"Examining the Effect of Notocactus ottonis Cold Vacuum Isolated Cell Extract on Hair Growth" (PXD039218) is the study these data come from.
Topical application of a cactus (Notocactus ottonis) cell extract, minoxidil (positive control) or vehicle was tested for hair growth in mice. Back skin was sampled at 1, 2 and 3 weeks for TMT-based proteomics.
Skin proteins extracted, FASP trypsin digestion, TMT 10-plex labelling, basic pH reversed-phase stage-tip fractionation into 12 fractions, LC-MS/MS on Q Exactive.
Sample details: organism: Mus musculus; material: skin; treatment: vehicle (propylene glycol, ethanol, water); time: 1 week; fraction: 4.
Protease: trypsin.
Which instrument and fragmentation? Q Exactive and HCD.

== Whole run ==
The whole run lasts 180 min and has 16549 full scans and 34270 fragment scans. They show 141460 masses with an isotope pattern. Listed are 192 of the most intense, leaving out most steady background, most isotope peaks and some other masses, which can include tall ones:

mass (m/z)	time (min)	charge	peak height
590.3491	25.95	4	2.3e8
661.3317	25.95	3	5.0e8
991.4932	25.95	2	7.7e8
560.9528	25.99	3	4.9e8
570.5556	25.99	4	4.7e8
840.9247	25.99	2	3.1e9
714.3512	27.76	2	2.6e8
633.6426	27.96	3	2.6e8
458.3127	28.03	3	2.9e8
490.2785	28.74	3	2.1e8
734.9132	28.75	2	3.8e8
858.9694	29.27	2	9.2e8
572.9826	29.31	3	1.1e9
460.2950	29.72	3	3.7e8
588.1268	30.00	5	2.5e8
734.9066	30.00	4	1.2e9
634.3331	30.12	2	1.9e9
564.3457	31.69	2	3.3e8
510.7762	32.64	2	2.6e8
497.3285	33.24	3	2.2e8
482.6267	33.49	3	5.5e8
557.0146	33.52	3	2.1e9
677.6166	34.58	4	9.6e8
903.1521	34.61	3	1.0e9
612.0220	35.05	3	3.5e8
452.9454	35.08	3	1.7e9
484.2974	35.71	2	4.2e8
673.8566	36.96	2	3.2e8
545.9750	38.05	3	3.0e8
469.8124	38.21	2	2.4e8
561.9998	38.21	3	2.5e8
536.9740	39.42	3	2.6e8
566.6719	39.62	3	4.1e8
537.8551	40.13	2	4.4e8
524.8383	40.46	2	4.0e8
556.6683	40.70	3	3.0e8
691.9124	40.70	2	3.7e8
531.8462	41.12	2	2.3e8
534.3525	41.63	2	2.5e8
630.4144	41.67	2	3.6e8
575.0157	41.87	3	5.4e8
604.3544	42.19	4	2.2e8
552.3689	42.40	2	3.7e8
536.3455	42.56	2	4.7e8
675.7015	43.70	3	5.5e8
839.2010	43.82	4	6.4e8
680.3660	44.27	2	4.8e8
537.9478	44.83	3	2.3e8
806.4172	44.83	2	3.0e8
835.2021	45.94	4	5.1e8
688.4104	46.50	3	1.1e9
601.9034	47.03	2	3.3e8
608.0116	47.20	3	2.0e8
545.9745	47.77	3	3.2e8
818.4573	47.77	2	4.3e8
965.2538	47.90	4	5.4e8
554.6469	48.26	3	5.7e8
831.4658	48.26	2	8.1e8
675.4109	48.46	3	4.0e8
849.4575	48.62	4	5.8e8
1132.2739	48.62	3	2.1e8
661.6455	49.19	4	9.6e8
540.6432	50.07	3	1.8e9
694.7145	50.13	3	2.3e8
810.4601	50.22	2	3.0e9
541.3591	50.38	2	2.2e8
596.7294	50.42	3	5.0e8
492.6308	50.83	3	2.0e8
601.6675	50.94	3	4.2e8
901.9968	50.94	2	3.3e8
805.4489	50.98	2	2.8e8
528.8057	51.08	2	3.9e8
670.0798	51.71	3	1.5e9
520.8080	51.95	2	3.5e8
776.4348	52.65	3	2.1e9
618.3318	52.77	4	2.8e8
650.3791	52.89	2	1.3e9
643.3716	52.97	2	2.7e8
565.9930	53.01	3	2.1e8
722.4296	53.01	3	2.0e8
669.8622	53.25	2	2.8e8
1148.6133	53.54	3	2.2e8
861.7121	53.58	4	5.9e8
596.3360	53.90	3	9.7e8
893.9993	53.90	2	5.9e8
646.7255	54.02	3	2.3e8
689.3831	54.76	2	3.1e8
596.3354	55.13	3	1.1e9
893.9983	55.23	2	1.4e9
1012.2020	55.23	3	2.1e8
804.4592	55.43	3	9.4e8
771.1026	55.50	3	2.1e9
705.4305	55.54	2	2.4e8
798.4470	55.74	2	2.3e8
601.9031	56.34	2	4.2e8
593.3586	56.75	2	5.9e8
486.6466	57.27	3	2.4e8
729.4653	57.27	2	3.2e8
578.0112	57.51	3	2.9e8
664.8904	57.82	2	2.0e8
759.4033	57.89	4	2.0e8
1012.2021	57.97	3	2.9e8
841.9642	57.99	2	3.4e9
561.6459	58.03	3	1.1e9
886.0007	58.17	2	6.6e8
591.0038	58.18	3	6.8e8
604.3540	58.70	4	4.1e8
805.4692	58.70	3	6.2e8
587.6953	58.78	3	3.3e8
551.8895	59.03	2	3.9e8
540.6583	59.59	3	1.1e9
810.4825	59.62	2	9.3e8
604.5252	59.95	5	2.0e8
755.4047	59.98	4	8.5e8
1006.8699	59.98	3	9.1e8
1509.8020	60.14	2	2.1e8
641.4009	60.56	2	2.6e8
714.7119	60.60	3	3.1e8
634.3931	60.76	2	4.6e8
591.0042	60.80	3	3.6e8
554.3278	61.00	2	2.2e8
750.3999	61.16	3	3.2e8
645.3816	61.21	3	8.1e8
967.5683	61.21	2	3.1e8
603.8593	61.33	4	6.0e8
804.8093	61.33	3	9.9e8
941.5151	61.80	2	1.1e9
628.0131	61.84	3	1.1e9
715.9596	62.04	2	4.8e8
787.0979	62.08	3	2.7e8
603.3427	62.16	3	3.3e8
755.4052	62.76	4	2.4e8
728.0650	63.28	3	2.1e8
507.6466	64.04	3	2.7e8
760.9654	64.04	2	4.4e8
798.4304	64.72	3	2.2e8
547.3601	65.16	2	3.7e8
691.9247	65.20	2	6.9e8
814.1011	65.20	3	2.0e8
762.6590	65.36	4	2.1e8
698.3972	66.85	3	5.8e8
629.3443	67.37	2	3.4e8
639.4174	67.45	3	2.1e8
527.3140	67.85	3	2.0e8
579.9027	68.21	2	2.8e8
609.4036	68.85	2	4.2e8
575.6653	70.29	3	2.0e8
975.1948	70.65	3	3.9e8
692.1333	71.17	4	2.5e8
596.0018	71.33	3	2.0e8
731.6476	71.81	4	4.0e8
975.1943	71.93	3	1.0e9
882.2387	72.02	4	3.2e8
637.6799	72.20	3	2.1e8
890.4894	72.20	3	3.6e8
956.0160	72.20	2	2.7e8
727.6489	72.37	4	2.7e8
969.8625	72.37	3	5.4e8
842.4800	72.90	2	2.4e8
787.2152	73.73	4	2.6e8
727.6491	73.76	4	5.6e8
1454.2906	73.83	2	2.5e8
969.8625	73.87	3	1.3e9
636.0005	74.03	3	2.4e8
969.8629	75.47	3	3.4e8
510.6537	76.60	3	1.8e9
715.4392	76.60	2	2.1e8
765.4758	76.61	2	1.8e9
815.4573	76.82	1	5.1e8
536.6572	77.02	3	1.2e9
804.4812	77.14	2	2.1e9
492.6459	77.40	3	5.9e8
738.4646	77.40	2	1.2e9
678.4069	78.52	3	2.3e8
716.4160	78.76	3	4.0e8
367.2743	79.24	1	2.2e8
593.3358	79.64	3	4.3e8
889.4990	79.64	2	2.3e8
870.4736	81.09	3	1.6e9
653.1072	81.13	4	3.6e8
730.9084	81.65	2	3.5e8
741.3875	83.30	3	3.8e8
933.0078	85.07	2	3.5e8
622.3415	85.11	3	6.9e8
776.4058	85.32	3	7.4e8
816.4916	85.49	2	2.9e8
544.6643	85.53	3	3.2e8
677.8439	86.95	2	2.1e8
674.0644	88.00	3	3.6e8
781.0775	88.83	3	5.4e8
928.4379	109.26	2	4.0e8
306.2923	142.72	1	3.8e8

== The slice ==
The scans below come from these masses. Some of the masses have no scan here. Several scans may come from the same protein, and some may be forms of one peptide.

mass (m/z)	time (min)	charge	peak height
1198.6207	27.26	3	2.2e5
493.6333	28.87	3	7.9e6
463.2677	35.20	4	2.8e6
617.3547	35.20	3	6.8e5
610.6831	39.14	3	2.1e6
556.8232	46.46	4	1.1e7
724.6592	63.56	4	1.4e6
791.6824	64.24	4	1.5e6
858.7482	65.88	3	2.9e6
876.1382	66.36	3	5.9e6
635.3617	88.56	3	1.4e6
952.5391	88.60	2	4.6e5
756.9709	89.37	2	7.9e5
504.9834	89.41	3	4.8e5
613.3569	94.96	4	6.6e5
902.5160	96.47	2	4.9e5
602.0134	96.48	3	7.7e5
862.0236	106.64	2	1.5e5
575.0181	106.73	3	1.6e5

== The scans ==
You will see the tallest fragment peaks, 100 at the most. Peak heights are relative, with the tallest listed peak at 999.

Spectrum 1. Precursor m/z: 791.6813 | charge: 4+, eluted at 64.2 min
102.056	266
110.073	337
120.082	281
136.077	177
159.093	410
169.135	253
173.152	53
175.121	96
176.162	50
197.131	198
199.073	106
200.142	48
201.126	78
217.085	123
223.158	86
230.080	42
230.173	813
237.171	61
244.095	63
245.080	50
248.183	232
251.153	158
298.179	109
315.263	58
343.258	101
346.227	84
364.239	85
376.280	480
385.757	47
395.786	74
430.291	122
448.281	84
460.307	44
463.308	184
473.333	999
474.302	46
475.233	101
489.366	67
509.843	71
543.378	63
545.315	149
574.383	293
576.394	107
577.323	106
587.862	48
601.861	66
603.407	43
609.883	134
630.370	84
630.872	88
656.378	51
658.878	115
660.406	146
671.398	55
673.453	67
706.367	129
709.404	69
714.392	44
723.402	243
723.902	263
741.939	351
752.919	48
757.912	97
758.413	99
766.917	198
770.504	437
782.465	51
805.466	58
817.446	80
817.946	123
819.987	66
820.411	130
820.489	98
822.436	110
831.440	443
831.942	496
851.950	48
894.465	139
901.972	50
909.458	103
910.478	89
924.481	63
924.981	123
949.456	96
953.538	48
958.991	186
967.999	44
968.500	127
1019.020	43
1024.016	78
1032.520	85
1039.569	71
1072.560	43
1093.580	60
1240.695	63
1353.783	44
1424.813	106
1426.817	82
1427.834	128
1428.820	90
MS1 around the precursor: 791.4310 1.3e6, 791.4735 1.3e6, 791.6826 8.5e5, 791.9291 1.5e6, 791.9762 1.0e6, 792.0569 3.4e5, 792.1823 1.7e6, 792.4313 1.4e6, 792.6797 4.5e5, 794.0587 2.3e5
Peptide call: [TMT6plex]-VK[TMT6plex]C[Carbamidomethyl]ENLGGESEWSEISEPVTPK[TMT6plex] as its M+1 isotope, 0.99
Fragment ions:
immonium E 102.056
immonium W 159.093
cleaved tag 230.173
y2^2 237.171
int(GGE) 244.095
int(PVT) 298.179
y1 376.280
y5^2 385.757
y2 473.333
b5^2 545.315
y3 574.383
b6^2 601.861
b7^2 630.370
b7^2 M+1 630.872
b8^2 658.878
y4 673.453
b9-H2O^2 714.392
b9^2 723.402
b9^2 M+1 723.902
b10-H2O^2 757.912
b10-H2O^2 M+1 758.413
b10^2 766.917
y5 770.504
b11-H2O^2 822.436
b11^2 831.440
b11^2 M+1 831.942
b12^2 924.481
b12^2 M+1 924.981
b13-H2O^2 958.991
b13^2 967.999
b13^2 M+1 968.500
b14-NH3^2 1024.016
b14^2 1032.520

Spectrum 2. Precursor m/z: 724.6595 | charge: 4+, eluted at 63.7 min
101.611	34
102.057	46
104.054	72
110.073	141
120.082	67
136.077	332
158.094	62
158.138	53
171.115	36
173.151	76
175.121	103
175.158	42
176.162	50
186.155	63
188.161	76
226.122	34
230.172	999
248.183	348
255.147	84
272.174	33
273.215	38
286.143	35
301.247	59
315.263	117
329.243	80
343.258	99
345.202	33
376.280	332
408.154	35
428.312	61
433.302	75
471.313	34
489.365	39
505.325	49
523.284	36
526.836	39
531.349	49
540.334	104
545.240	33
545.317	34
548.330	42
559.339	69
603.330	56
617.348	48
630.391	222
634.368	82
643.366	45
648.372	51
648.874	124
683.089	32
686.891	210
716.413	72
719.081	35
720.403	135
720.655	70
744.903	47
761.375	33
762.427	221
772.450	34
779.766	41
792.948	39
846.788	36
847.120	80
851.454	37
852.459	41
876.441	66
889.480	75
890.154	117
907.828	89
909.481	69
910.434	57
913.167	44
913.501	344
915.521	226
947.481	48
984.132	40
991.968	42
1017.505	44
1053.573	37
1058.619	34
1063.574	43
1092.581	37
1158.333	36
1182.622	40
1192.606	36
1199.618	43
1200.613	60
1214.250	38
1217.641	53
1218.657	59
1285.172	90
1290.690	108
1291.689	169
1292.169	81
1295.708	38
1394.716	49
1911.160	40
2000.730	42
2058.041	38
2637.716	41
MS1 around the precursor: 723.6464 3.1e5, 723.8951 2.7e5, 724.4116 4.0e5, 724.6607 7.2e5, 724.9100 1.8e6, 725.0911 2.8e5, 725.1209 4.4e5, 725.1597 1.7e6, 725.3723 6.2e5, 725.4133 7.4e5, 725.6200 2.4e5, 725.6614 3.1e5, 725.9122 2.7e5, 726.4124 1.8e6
Peptide call: [TMT6plex]-LSEYK[TMT6plex]SELDYMSK[TMT6plex]EEK[TMT6plex], 0.99
Fragment ions:
immonium E 102.057
immonium M 104.054
immonium Y 136.077
cleaved tag 230.172
a1 315.263
b1 343.258
y1 376.280
y2 505.325
b5^2 540.334
b3 559.339
y3 634.368
b7^2 648.372
y7^2 686.891
prec-NH3^4 720.403
prec-NH3^4 M+1 720.655
b9^2 762.427
y13^3 779.766
b11^2 909.481

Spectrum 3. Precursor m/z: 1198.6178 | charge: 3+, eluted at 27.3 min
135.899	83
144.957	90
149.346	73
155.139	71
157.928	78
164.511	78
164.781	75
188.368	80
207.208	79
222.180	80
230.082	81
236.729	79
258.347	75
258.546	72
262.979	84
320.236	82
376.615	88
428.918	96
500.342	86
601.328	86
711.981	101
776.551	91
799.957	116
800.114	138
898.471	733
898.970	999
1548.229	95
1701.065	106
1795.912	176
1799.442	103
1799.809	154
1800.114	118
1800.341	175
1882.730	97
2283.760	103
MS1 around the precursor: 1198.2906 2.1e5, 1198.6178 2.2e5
Peptide call: [TMT6plex]-GYLC[Carbamidomethyl]EHVLVGENLQAVEWFEESVTSTVIR, 0.25
Fragment ions: no ion series assigned

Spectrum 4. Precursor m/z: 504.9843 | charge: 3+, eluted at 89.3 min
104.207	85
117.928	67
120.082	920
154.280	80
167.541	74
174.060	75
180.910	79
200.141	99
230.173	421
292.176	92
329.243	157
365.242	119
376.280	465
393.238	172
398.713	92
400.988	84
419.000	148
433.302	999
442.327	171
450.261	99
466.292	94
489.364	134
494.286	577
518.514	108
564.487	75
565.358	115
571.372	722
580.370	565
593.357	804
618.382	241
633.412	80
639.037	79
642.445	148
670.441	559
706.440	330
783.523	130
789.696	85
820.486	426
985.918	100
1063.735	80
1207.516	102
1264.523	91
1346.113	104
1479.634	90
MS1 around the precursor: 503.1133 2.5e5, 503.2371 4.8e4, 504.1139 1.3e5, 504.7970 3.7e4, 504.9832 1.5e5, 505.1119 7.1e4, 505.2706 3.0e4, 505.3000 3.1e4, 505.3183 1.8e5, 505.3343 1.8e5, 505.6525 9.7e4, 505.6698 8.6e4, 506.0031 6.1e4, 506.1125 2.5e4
Peptide call: [TMT6plex]-YTVINLFGK[TMT6plex], 0.99
Fragment ions:
immonium F 120.082
cleaved tag 230.173
a1 365.242
y1 376.280
b1 393.238
y2 433.302
a2 466.292
b2 494.286
a3 565.358
y3 580.370
b3 593.357
b4 706.440
b5 820.486

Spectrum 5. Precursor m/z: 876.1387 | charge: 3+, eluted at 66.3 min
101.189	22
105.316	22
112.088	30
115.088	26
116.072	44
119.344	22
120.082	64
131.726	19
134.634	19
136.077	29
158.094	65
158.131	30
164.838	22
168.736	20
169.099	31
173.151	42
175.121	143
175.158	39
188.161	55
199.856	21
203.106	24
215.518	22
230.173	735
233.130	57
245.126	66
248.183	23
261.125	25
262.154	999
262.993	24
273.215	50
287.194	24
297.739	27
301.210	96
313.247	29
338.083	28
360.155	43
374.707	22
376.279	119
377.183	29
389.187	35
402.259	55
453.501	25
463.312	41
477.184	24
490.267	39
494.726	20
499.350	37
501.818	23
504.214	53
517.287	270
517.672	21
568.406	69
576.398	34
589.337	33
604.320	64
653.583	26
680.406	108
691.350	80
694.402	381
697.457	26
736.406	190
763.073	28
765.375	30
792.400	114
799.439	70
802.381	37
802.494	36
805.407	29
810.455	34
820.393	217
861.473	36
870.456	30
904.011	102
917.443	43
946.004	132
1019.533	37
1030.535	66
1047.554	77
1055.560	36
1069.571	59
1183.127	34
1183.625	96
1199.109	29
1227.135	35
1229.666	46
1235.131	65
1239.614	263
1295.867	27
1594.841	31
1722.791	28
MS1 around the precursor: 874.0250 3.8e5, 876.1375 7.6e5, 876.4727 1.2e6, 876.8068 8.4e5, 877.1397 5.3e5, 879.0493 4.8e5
Peptide call: [TMT6plex]-ATDSSEPLK[TMT6plex]PYQDFVIDSR, 0.99
Fragment ions:
immonium R-NH3 112.088
immonium F 120.082
immonium Y 136.077
y1-NH3 158.094
y1 175.121
cleaved tag 230.173
int(PY-CO) 233.130
y2-NH3 245.126
int(PY) 261.125
y2 262.154
a1 273.215
b1 301.210
y3-NH3 360.155
y3 377.183
int(PYQ) 389.187
b2 402.259
y4 490.267
int(PYQD) 504.214
b3 517.287
int(PLK[TMT6plex]) 568.406
y5 589.337
b4 604.320
b5 691.350
b9^2 694.402
y6 736.406
a6 792.400
b6-H2O 802.381
b6 820.393
prec-NH3^3 870.456
y13^2 904.011
b7 917.443
b13^2 946.004
b14^2 1019.533
b8 1030.535
y16^2 1055.560
b17^2 1183.127
y10 1239.614

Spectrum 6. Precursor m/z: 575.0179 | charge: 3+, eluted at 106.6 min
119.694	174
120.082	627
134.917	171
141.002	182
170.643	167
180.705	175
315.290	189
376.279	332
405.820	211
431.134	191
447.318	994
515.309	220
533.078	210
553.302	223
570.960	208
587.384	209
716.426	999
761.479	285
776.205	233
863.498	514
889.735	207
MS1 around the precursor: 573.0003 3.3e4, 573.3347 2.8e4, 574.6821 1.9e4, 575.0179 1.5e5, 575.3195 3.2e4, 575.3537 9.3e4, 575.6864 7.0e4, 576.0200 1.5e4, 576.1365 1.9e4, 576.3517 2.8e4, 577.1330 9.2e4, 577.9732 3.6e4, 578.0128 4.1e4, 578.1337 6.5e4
Peptide call: [TMT6plex]-LMLEFVSNIAK[TMT6plex], 0.99
Fragment ions:
immonium F 120.082
y1 376.279
y2 447.318
b3 587.384
b4 716.426
y5 761.479
b5 863.498

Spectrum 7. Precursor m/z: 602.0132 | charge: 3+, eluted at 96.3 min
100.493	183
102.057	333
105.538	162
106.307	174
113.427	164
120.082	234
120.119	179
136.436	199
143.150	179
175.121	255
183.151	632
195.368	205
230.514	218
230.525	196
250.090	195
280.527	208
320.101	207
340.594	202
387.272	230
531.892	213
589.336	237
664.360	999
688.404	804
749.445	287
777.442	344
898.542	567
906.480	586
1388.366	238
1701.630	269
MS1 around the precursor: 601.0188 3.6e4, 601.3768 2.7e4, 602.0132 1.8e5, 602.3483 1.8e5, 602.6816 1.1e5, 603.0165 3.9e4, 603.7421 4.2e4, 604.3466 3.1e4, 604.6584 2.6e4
Peptide call: [TMT6plex]-EFTGLEPIVSDVIR, 0.99
Fragment ions:
immonium E 102.057
immonium F 120.082
y1 175.121
y3 387.272
y5 589.336
b4 664.360
y6 688.404
a5 749.445
b5 777.442
y8 898.542
b6 906.480

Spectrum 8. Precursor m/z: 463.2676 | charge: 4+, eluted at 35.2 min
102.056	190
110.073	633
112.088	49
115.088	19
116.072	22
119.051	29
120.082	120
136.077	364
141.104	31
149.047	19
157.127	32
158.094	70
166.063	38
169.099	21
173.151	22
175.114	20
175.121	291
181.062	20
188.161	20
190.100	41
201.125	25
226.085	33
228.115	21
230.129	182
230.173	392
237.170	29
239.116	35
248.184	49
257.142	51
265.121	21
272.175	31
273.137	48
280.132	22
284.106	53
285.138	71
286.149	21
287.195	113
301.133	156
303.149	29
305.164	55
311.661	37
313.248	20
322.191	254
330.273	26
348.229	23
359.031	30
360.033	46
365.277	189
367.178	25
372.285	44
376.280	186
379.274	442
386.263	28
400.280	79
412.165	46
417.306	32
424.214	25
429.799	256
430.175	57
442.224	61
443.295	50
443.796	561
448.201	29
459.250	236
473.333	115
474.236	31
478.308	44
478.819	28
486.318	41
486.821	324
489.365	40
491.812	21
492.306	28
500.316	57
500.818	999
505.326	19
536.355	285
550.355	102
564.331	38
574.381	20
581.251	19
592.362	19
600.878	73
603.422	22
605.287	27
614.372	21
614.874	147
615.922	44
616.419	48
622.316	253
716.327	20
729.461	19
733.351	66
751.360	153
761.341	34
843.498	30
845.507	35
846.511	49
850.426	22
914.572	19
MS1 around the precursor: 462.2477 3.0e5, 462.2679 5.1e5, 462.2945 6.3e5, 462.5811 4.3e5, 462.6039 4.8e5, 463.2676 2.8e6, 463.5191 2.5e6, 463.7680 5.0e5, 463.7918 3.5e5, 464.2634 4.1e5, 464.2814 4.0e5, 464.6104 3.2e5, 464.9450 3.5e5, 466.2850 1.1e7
Peptide call: [TMT6plex]-GLK[TMT6plex]ENVEYHFR, 0.99
Fragment ions:
immonium E 102.056
immonium H 110.073
immonium R-NH3 112.088
immonium F 120.082
immonium Y 136.077
y1-NH3 158.094
y1 175.121
y3^2 230.129
cleaved tag 230.173
int(HF-CO) 257.142
int(YH-CO) 273.137
int(HF) 285.138
b1 287.195
int(YH) 301.133
y4-NH3^2 303.149
y2-NH3 305.164
y4^2 311.661
y2 322.191
y5-H2O^2 367.178
a2 372.285
b3^2 379.274
b2 400.280
int(EYH-H2O) 412.165
int(EYH) 430.175
y3-NH3 442.224
b4^2 443.796
int(YHF) 448.201
y3 459.250
b5-H2O^2 491.812
b5-NH3^2 492.306
b5^2 500.818
b6^2 550.355
y4-NH3 605.287
b7^2 614.874
y4 622.316
y5-H2O 733.351
y5 751.360
y6 850.426

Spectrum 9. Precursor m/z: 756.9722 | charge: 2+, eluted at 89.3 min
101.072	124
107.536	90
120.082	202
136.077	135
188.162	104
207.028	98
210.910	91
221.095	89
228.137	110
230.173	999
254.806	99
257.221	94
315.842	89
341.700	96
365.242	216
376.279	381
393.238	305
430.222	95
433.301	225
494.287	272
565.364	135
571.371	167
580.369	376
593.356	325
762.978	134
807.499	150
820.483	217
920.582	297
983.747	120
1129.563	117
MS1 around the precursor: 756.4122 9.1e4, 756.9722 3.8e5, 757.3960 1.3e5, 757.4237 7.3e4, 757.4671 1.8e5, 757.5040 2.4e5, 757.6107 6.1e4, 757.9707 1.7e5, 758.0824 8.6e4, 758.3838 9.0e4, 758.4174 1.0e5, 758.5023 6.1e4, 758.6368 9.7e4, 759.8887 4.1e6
Same neutral mass as scan 4, at another charge and at about the same time. Shared peaks include scan 4's b1, b2, b3, b5, y1, y2 and y3.
Peptide call: [TMT6plex]-YTVINLFGK[TMT6plex], 0.99
Fragment ions:
immonium F 120.082
immonium Y 136.077
int(IN) 228.137
cleaved tag 230.173
a1 365.242
y1 376.279
b1 393.238
y2 433.301
b2 494.287
a3 565.364
y3 580.369
b3 593.356
y5 807.499
b5 820.483
y6 920.582

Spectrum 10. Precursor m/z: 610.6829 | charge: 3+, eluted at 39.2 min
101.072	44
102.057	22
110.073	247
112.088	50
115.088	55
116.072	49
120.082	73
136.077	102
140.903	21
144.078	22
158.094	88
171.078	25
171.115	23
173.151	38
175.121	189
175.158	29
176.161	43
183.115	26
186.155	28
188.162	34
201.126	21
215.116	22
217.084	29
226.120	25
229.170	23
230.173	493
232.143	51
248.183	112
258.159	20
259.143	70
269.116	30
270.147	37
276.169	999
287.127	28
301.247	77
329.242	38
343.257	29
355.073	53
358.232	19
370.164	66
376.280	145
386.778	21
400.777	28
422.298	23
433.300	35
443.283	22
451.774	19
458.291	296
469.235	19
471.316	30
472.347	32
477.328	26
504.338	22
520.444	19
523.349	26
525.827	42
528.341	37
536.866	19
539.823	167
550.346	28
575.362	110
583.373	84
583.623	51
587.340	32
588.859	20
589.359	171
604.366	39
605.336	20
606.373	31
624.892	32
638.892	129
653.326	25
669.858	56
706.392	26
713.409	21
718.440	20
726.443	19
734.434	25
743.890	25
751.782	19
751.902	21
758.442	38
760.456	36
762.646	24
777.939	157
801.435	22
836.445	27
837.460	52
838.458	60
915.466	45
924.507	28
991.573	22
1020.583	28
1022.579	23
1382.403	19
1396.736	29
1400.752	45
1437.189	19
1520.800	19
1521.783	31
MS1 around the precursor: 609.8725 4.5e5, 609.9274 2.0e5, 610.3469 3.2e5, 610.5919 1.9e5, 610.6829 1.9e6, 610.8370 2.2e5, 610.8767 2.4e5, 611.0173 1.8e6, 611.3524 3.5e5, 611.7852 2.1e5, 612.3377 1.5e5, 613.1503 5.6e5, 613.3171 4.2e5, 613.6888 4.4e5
Peptide call: [TMT6plex]-VNK[TMT6plex]DYVVYDTR, 0.99
Fragment ions:
immonium R-NH3 112.088
immonium Y 136.077
y1-NH3 158.094
y1 175.121
int(DT) 217.084
cleaved tag 230.173
y2-H2O 258.159
y2-NH3 259.143
y2 276.169
a1 301.247
b1 329.242
b3^2 400.777
b2 443.283
b4^2 458.291
b5^2 539.823
int(NK[TMT6plex]D) 587.340
b6^2 589.359
b7^2 638.892
y5 653.326
b9^2 777.939
y7 915.466

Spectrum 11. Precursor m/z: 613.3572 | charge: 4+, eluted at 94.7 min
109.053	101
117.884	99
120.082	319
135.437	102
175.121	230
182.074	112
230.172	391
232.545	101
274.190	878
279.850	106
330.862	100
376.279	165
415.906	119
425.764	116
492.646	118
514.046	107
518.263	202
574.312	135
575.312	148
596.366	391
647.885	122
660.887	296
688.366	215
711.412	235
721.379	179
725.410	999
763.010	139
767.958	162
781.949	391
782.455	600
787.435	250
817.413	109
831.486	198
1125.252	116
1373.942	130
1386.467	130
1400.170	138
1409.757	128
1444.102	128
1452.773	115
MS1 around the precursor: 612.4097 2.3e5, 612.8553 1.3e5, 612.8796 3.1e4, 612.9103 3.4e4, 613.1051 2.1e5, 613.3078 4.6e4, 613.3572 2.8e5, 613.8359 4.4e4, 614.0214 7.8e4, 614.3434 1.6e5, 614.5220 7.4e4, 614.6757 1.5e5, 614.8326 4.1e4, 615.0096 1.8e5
Peptide call: [TMT6plex]-ESQFLK[TMT6plex]EELVVAVEDVR as its M+2 isotope, 0.99
Fragment ions:
immonium F 120.082
y1 175.121
cleaved tag 230.172
y2 274.190
y4 518.263
b3 574.312
b3 M+1 575.312
b6^2 596.366
b7^2 660.887
y6 688.366
b4 721.379
b8^2 725.410
b9^2 781.949
b9^2 M+1 782.455
y7 787.435
b10^2 831.486

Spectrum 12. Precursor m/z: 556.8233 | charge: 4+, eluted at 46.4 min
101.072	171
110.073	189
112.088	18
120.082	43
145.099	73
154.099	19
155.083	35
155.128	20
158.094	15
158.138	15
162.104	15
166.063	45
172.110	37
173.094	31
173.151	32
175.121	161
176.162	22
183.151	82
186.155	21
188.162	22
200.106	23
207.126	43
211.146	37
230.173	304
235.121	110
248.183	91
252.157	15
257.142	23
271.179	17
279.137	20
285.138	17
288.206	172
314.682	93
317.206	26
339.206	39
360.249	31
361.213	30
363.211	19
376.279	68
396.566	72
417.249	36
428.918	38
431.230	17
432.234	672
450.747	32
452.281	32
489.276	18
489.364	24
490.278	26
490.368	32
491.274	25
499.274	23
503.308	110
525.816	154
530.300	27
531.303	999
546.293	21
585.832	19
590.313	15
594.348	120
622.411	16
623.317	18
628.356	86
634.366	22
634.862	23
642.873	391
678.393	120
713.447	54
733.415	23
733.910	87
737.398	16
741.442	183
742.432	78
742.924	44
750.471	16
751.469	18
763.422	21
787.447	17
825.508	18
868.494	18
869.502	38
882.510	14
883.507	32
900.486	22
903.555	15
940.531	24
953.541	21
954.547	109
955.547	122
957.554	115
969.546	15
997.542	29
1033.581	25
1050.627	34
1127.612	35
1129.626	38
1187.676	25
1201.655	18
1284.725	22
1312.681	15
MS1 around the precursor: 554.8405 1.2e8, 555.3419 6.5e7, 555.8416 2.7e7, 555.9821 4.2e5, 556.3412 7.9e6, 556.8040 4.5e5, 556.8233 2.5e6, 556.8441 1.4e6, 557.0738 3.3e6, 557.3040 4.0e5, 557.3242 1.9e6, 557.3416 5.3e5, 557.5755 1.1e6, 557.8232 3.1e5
Peptide call: [TMT6plex]-SDVPIQAPHFK[TMT6plex]EELR, 0.99
Fragment ions:
immonium Q 101.072
immonium H 110.073
immonium R-NH3 112.088
immonium F 120.082
y1-NH3 158.094
int(QA-CO) 172.110
y1 175.121
int(PI-CO) 183.151
int(QA) 200.106
int(PH-CO) 207.126
int(PI) 211.146
cleaved tag 230.173
int(PH) 235.121
int(HF-CO) 257.142
y2-NH3 271.179
int(HF) 285.138
y2 288.206
b1 317.206
int(PIQ) 339.206
y7^3 396.566
y3 417.249
y8^3 428.918
b2 432.234
y5^2 452.281
a3 503.308
y6^2 525.816
b3 531.303
y4 546.293
y7-NH3^2 585.832
y7^2 594.348
b4 628.356
y8-NH3^2 634.366
y8-NH3^2 M+1 634.862
y8^2 642.873
y9^2 678.393
a5 713.447
y10-H2O^2 733.415
y10-NH3^2 733.910
b5 741.442
int(FK[TMT6plex]EE) 763.422
int(PHFK[TMT6plex]E) 868.494
b6 869.502
y5 903.555
b7 940.531
y14^2 954.547
int(PHFK[TMT6plex]EE) 997.542
y6 1050.627
y7 1187.676

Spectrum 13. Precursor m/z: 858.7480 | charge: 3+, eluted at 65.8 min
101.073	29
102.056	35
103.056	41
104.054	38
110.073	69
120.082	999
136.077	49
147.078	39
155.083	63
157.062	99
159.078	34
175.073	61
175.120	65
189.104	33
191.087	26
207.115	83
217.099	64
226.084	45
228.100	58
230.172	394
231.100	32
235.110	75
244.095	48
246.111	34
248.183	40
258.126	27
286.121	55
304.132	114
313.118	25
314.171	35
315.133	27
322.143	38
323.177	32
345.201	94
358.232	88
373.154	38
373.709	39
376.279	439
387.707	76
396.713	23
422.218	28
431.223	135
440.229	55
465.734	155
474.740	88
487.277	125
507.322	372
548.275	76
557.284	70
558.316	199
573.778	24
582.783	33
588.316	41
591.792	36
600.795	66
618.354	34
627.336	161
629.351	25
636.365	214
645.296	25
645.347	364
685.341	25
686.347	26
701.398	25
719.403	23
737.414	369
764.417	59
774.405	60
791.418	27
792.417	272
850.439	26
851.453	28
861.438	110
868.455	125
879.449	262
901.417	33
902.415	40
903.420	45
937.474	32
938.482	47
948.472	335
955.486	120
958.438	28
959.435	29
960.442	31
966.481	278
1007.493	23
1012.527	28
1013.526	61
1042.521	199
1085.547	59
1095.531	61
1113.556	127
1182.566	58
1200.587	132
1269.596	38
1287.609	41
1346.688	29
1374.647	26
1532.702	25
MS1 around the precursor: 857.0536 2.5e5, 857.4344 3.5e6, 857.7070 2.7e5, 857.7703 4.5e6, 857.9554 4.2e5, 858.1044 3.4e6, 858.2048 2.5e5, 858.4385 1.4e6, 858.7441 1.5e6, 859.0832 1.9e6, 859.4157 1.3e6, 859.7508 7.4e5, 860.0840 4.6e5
Peptide call: [TMT6plex]-QEASFSSFSSSSASSMTEMK[TMT6plex], 0.99
Fragment ions:
immonium Q 101.073
immonium E 102.056
immonium M 104.054
immonium F 120.082
int(SS-CO) 147.078
int(SS-H2O) 157.062
int(AS) 159.078
int(SS) 175.073
int(SF-CO) 207.115
int(SF-H2O) 217.099
int(SSA-H2O) 228.100
cleaved tag 230.172
int(TE) 231.100
int(SF) 235.110
int(SSA) 246.111
int(SFS-H2O) 304.132
int(SFS) 322.143
b1 358.232
y1 376.279
b2 487.277
y2 507.322
y8-H2O^2 548.275
y8^2 557.284
b3 558.316
y9-H2O^2 591.792
y9^2 600.795
y3-H2O 618.354
b4-H2O 627.336
y3 636.365
b4 645.347
y4-H2O 719.403
y4 737.414
a5 764.417
b5-H2O 774.405
b5 792.417
y5-H2O 850.439
a6 851.453
b6-H2O 861.438
y5 868.455
b6 879.449
y6-H2O 937.474
a7 938.482
b7-H2O 948.472
y6 955.486
b7 966.481
y7 1042.521
b8 1113.556
b9-H2O 1182.566
b9 1200.587
b10-H2O 1269.596
b10 1287.609
b11 1374.647

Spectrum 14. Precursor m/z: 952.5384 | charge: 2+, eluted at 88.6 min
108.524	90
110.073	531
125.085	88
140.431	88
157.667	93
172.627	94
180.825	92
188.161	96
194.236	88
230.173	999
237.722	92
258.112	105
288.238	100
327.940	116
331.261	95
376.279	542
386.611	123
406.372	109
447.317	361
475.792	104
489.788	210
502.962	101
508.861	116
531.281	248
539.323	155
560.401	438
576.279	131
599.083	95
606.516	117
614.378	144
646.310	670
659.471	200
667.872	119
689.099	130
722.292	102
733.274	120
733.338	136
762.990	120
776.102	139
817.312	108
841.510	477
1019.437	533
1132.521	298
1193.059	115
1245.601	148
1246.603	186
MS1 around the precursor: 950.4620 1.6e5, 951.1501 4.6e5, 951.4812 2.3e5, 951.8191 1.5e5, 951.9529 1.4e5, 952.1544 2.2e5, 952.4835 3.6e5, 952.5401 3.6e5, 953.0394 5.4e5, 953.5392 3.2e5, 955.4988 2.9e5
Peptide call: [TMT6plex]-WDDSGNDIIVLAK[TMT6plex], 0.99
Fragment ions:
cleaved tag 230.173
y1 376.279
y2 447.317
b2 531.281
y3 560.401
b3 646.310
y4 659.471
b4 733.338
b7 1019.437
b8 1132.521
b9 1245.601
b9 M+1 1246.603

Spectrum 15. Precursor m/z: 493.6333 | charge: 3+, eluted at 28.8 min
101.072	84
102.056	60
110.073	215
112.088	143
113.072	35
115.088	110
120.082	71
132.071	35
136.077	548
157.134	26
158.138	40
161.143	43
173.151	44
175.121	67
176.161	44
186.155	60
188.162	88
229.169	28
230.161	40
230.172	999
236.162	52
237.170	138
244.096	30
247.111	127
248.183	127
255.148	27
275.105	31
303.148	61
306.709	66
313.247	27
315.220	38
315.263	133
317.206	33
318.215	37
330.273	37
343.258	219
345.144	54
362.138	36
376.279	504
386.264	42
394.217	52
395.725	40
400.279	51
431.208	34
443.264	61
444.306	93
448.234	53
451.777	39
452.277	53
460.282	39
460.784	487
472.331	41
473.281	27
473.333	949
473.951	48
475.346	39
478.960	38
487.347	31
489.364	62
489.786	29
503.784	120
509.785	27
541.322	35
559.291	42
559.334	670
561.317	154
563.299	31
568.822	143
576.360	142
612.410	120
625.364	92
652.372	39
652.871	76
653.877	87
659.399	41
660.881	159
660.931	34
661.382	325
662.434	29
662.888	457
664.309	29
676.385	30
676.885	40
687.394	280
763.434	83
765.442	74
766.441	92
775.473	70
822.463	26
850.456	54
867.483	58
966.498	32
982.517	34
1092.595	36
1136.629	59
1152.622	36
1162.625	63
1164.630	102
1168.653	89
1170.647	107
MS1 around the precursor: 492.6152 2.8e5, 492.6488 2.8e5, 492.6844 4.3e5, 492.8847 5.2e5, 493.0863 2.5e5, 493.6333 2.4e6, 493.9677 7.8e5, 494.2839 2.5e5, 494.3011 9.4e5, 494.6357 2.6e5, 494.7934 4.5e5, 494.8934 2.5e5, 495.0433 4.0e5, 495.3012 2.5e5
Peptide call: [TMT6plex]-ITDQYRPK[TMT6plex], 0.99
Fragment ions:
immonium Q 101.072
immonium R-NH3 112.088
immonium Y 136.077
cleaved tag 230.172
y2^2 237.170
int(DQ) 244.096
y3-NH3^2 306.709
y3^2 315.220
a1 315.263
b1 343.258
int(TDQ) 345.144
y1 376.279
b2 444.306
int(QYR) 448.234
y5^2 460.784
y2 473.333
b6^2 503.784
y6-NH3^2 509.785
b3-H2O 541.322
b3 559.334
y7^2 568.822
y3-NH3 612.410
a4 659.399
b4 687.394
y4-NH3 775.473
a5 822.463
b5 850.456
y7 1136.629

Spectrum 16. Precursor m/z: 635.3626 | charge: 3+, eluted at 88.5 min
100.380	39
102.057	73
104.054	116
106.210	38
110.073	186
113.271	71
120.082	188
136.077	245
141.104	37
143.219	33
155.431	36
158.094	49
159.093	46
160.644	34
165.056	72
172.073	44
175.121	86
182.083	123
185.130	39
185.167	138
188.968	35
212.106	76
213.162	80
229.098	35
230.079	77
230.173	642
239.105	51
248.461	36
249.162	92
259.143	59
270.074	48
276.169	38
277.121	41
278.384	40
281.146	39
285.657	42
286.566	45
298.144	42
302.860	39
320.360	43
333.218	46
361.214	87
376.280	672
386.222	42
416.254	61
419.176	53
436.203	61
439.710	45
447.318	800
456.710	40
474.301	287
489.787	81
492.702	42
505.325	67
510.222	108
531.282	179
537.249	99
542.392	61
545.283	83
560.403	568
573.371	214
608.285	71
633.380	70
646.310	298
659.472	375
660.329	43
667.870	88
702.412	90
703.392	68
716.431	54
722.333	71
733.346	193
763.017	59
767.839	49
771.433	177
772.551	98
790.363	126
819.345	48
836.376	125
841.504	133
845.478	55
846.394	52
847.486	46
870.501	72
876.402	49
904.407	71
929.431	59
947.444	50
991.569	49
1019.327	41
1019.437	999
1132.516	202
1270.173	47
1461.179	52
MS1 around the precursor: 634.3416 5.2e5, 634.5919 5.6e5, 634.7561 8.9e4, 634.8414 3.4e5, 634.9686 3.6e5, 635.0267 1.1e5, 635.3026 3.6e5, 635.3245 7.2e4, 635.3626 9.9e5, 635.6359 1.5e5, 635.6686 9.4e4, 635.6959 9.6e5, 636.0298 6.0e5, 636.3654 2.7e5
Same neutral mass as scan 14, at another charge and at about the same time. Shared peaks include scan 14's b3, b4, b7, b8, y1, y2, y3 and y4.
Peptide call: [TMT6plex]-WDDSGNDIIVLAK[TMT6plex], 0.99
Fragment ions:
immonium W 159.093
int(GN) 172.073
int(LA) 185.130
int(IV-CO) 185.167
int(IV) 213.162
int(ND) 230.079
cleaved tag 230.173
y1 376.280
b1 416.254
y2 447.318
b2 531.282
y3-H2O 542.392
y3 560.403
b3 646.310
y4 659.472
b4 733.346
y5 772.551
b5 790.363
b6 904.407
b7 1019.437
b8 1132.516

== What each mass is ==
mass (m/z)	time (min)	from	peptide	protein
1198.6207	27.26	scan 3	[TMT6plex]-GYLC[Carbamidomethyl]EHVLVGENLQAVEWFEESVTSTVIR (only a guess)	-
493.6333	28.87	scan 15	[TMT6plex]-ITDQYRPK[TMT6plex]	Ttn
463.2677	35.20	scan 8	[TMT6plex]-GLK[TMT6plex]ENVEYHFR	Ttn
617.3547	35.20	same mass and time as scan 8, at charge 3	[TMT6plex]-GLK[TMT6plex]ENVEYHFR	Ttn
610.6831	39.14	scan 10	[TMT6plex]-VNK[TMT6plex]DYVVYDTR	Ttn
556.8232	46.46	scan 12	[TMT6plex]-SDVPIQAPHFK[TMT6plex]EELR	Ttn
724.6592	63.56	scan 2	[TMT6plex]-LSEYK[TMT6plex]SELDYMSK[TMT6plex]EEK[TMT6plex]	Ttn
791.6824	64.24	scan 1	[TMT6plex]-VK[TMT6plex]C[Carbamidomethyl]ENLGGESEWSEISEPVTPK[TMT6plex] as its M+1 isotope	Ttn
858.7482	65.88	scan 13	[TMT6plex]-QEASFSSFSSSSASSMTEMK[TMT6plex]	Ttn
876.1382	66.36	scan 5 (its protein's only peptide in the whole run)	[TMT6plex]-ATDSSEPLK[TMT6plex]PYQDFVIDSR	Trnt1 (rests on one peptide)
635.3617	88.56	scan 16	[TMT6plex]-WDDSGNDIIVLAK[TMT6plex]	Ctnna1 (or a close relative)
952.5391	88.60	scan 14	[TMT6plex]-WDDSGNDIIVLAK[TMT6plex]	Ctnna1 (or a close relative)
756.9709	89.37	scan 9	[TMT6plex]-YTVINLFGK[TMT6plex]	Ttn
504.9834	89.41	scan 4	[TMT6plex]-YTVINLFGK[TMT6plex]	Ttn
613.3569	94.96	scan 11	[TMT6plex]-ESQFLK[TMT6plex]EELVVAVEDVR as its M+2 isotope	Ctnna1
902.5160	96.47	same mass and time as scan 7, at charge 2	[TMT6plex]-EFTGLEPIVSDVIR	Coch
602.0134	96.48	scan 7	[TMT6plex]-EFTGLEPIVSDVIR	Coch
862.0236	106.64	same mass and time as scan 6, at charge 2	[TMT6plex]-LMLEFVSNIAK[TMT6plex]	Coch
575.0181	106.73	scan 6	[TMT6plex]-LMLEFVSNIAK[TMT6plex]	Coch

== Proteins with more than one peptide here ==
- Scans 1, 2, 4, 8, 9, 10, 12, 13 and 15: 8 peptides of Titin (Ttn, A2ASS6, Mus musculus). These scans cover residues 31078-31088, 32080-32090, 32688-32724, 32968-32976, 33831-33838, 34004-34019 and 35049-35068 of its 35213 residues.
- Scans 6 and 7: 2 peptides of Cochlin (Coch, Q62507, Mus musculus). These scans cover residues 387-397 and 528-541 of its 552 residues.
- Scans 11, 14 and 16: 2 peptides of Catenin alpha-1 (Ctnna1, P26231, Mus musculus). These scans cover residues 82-98 and 705-717 of its 906 residues. 1 of the peptides could also come from a close relative.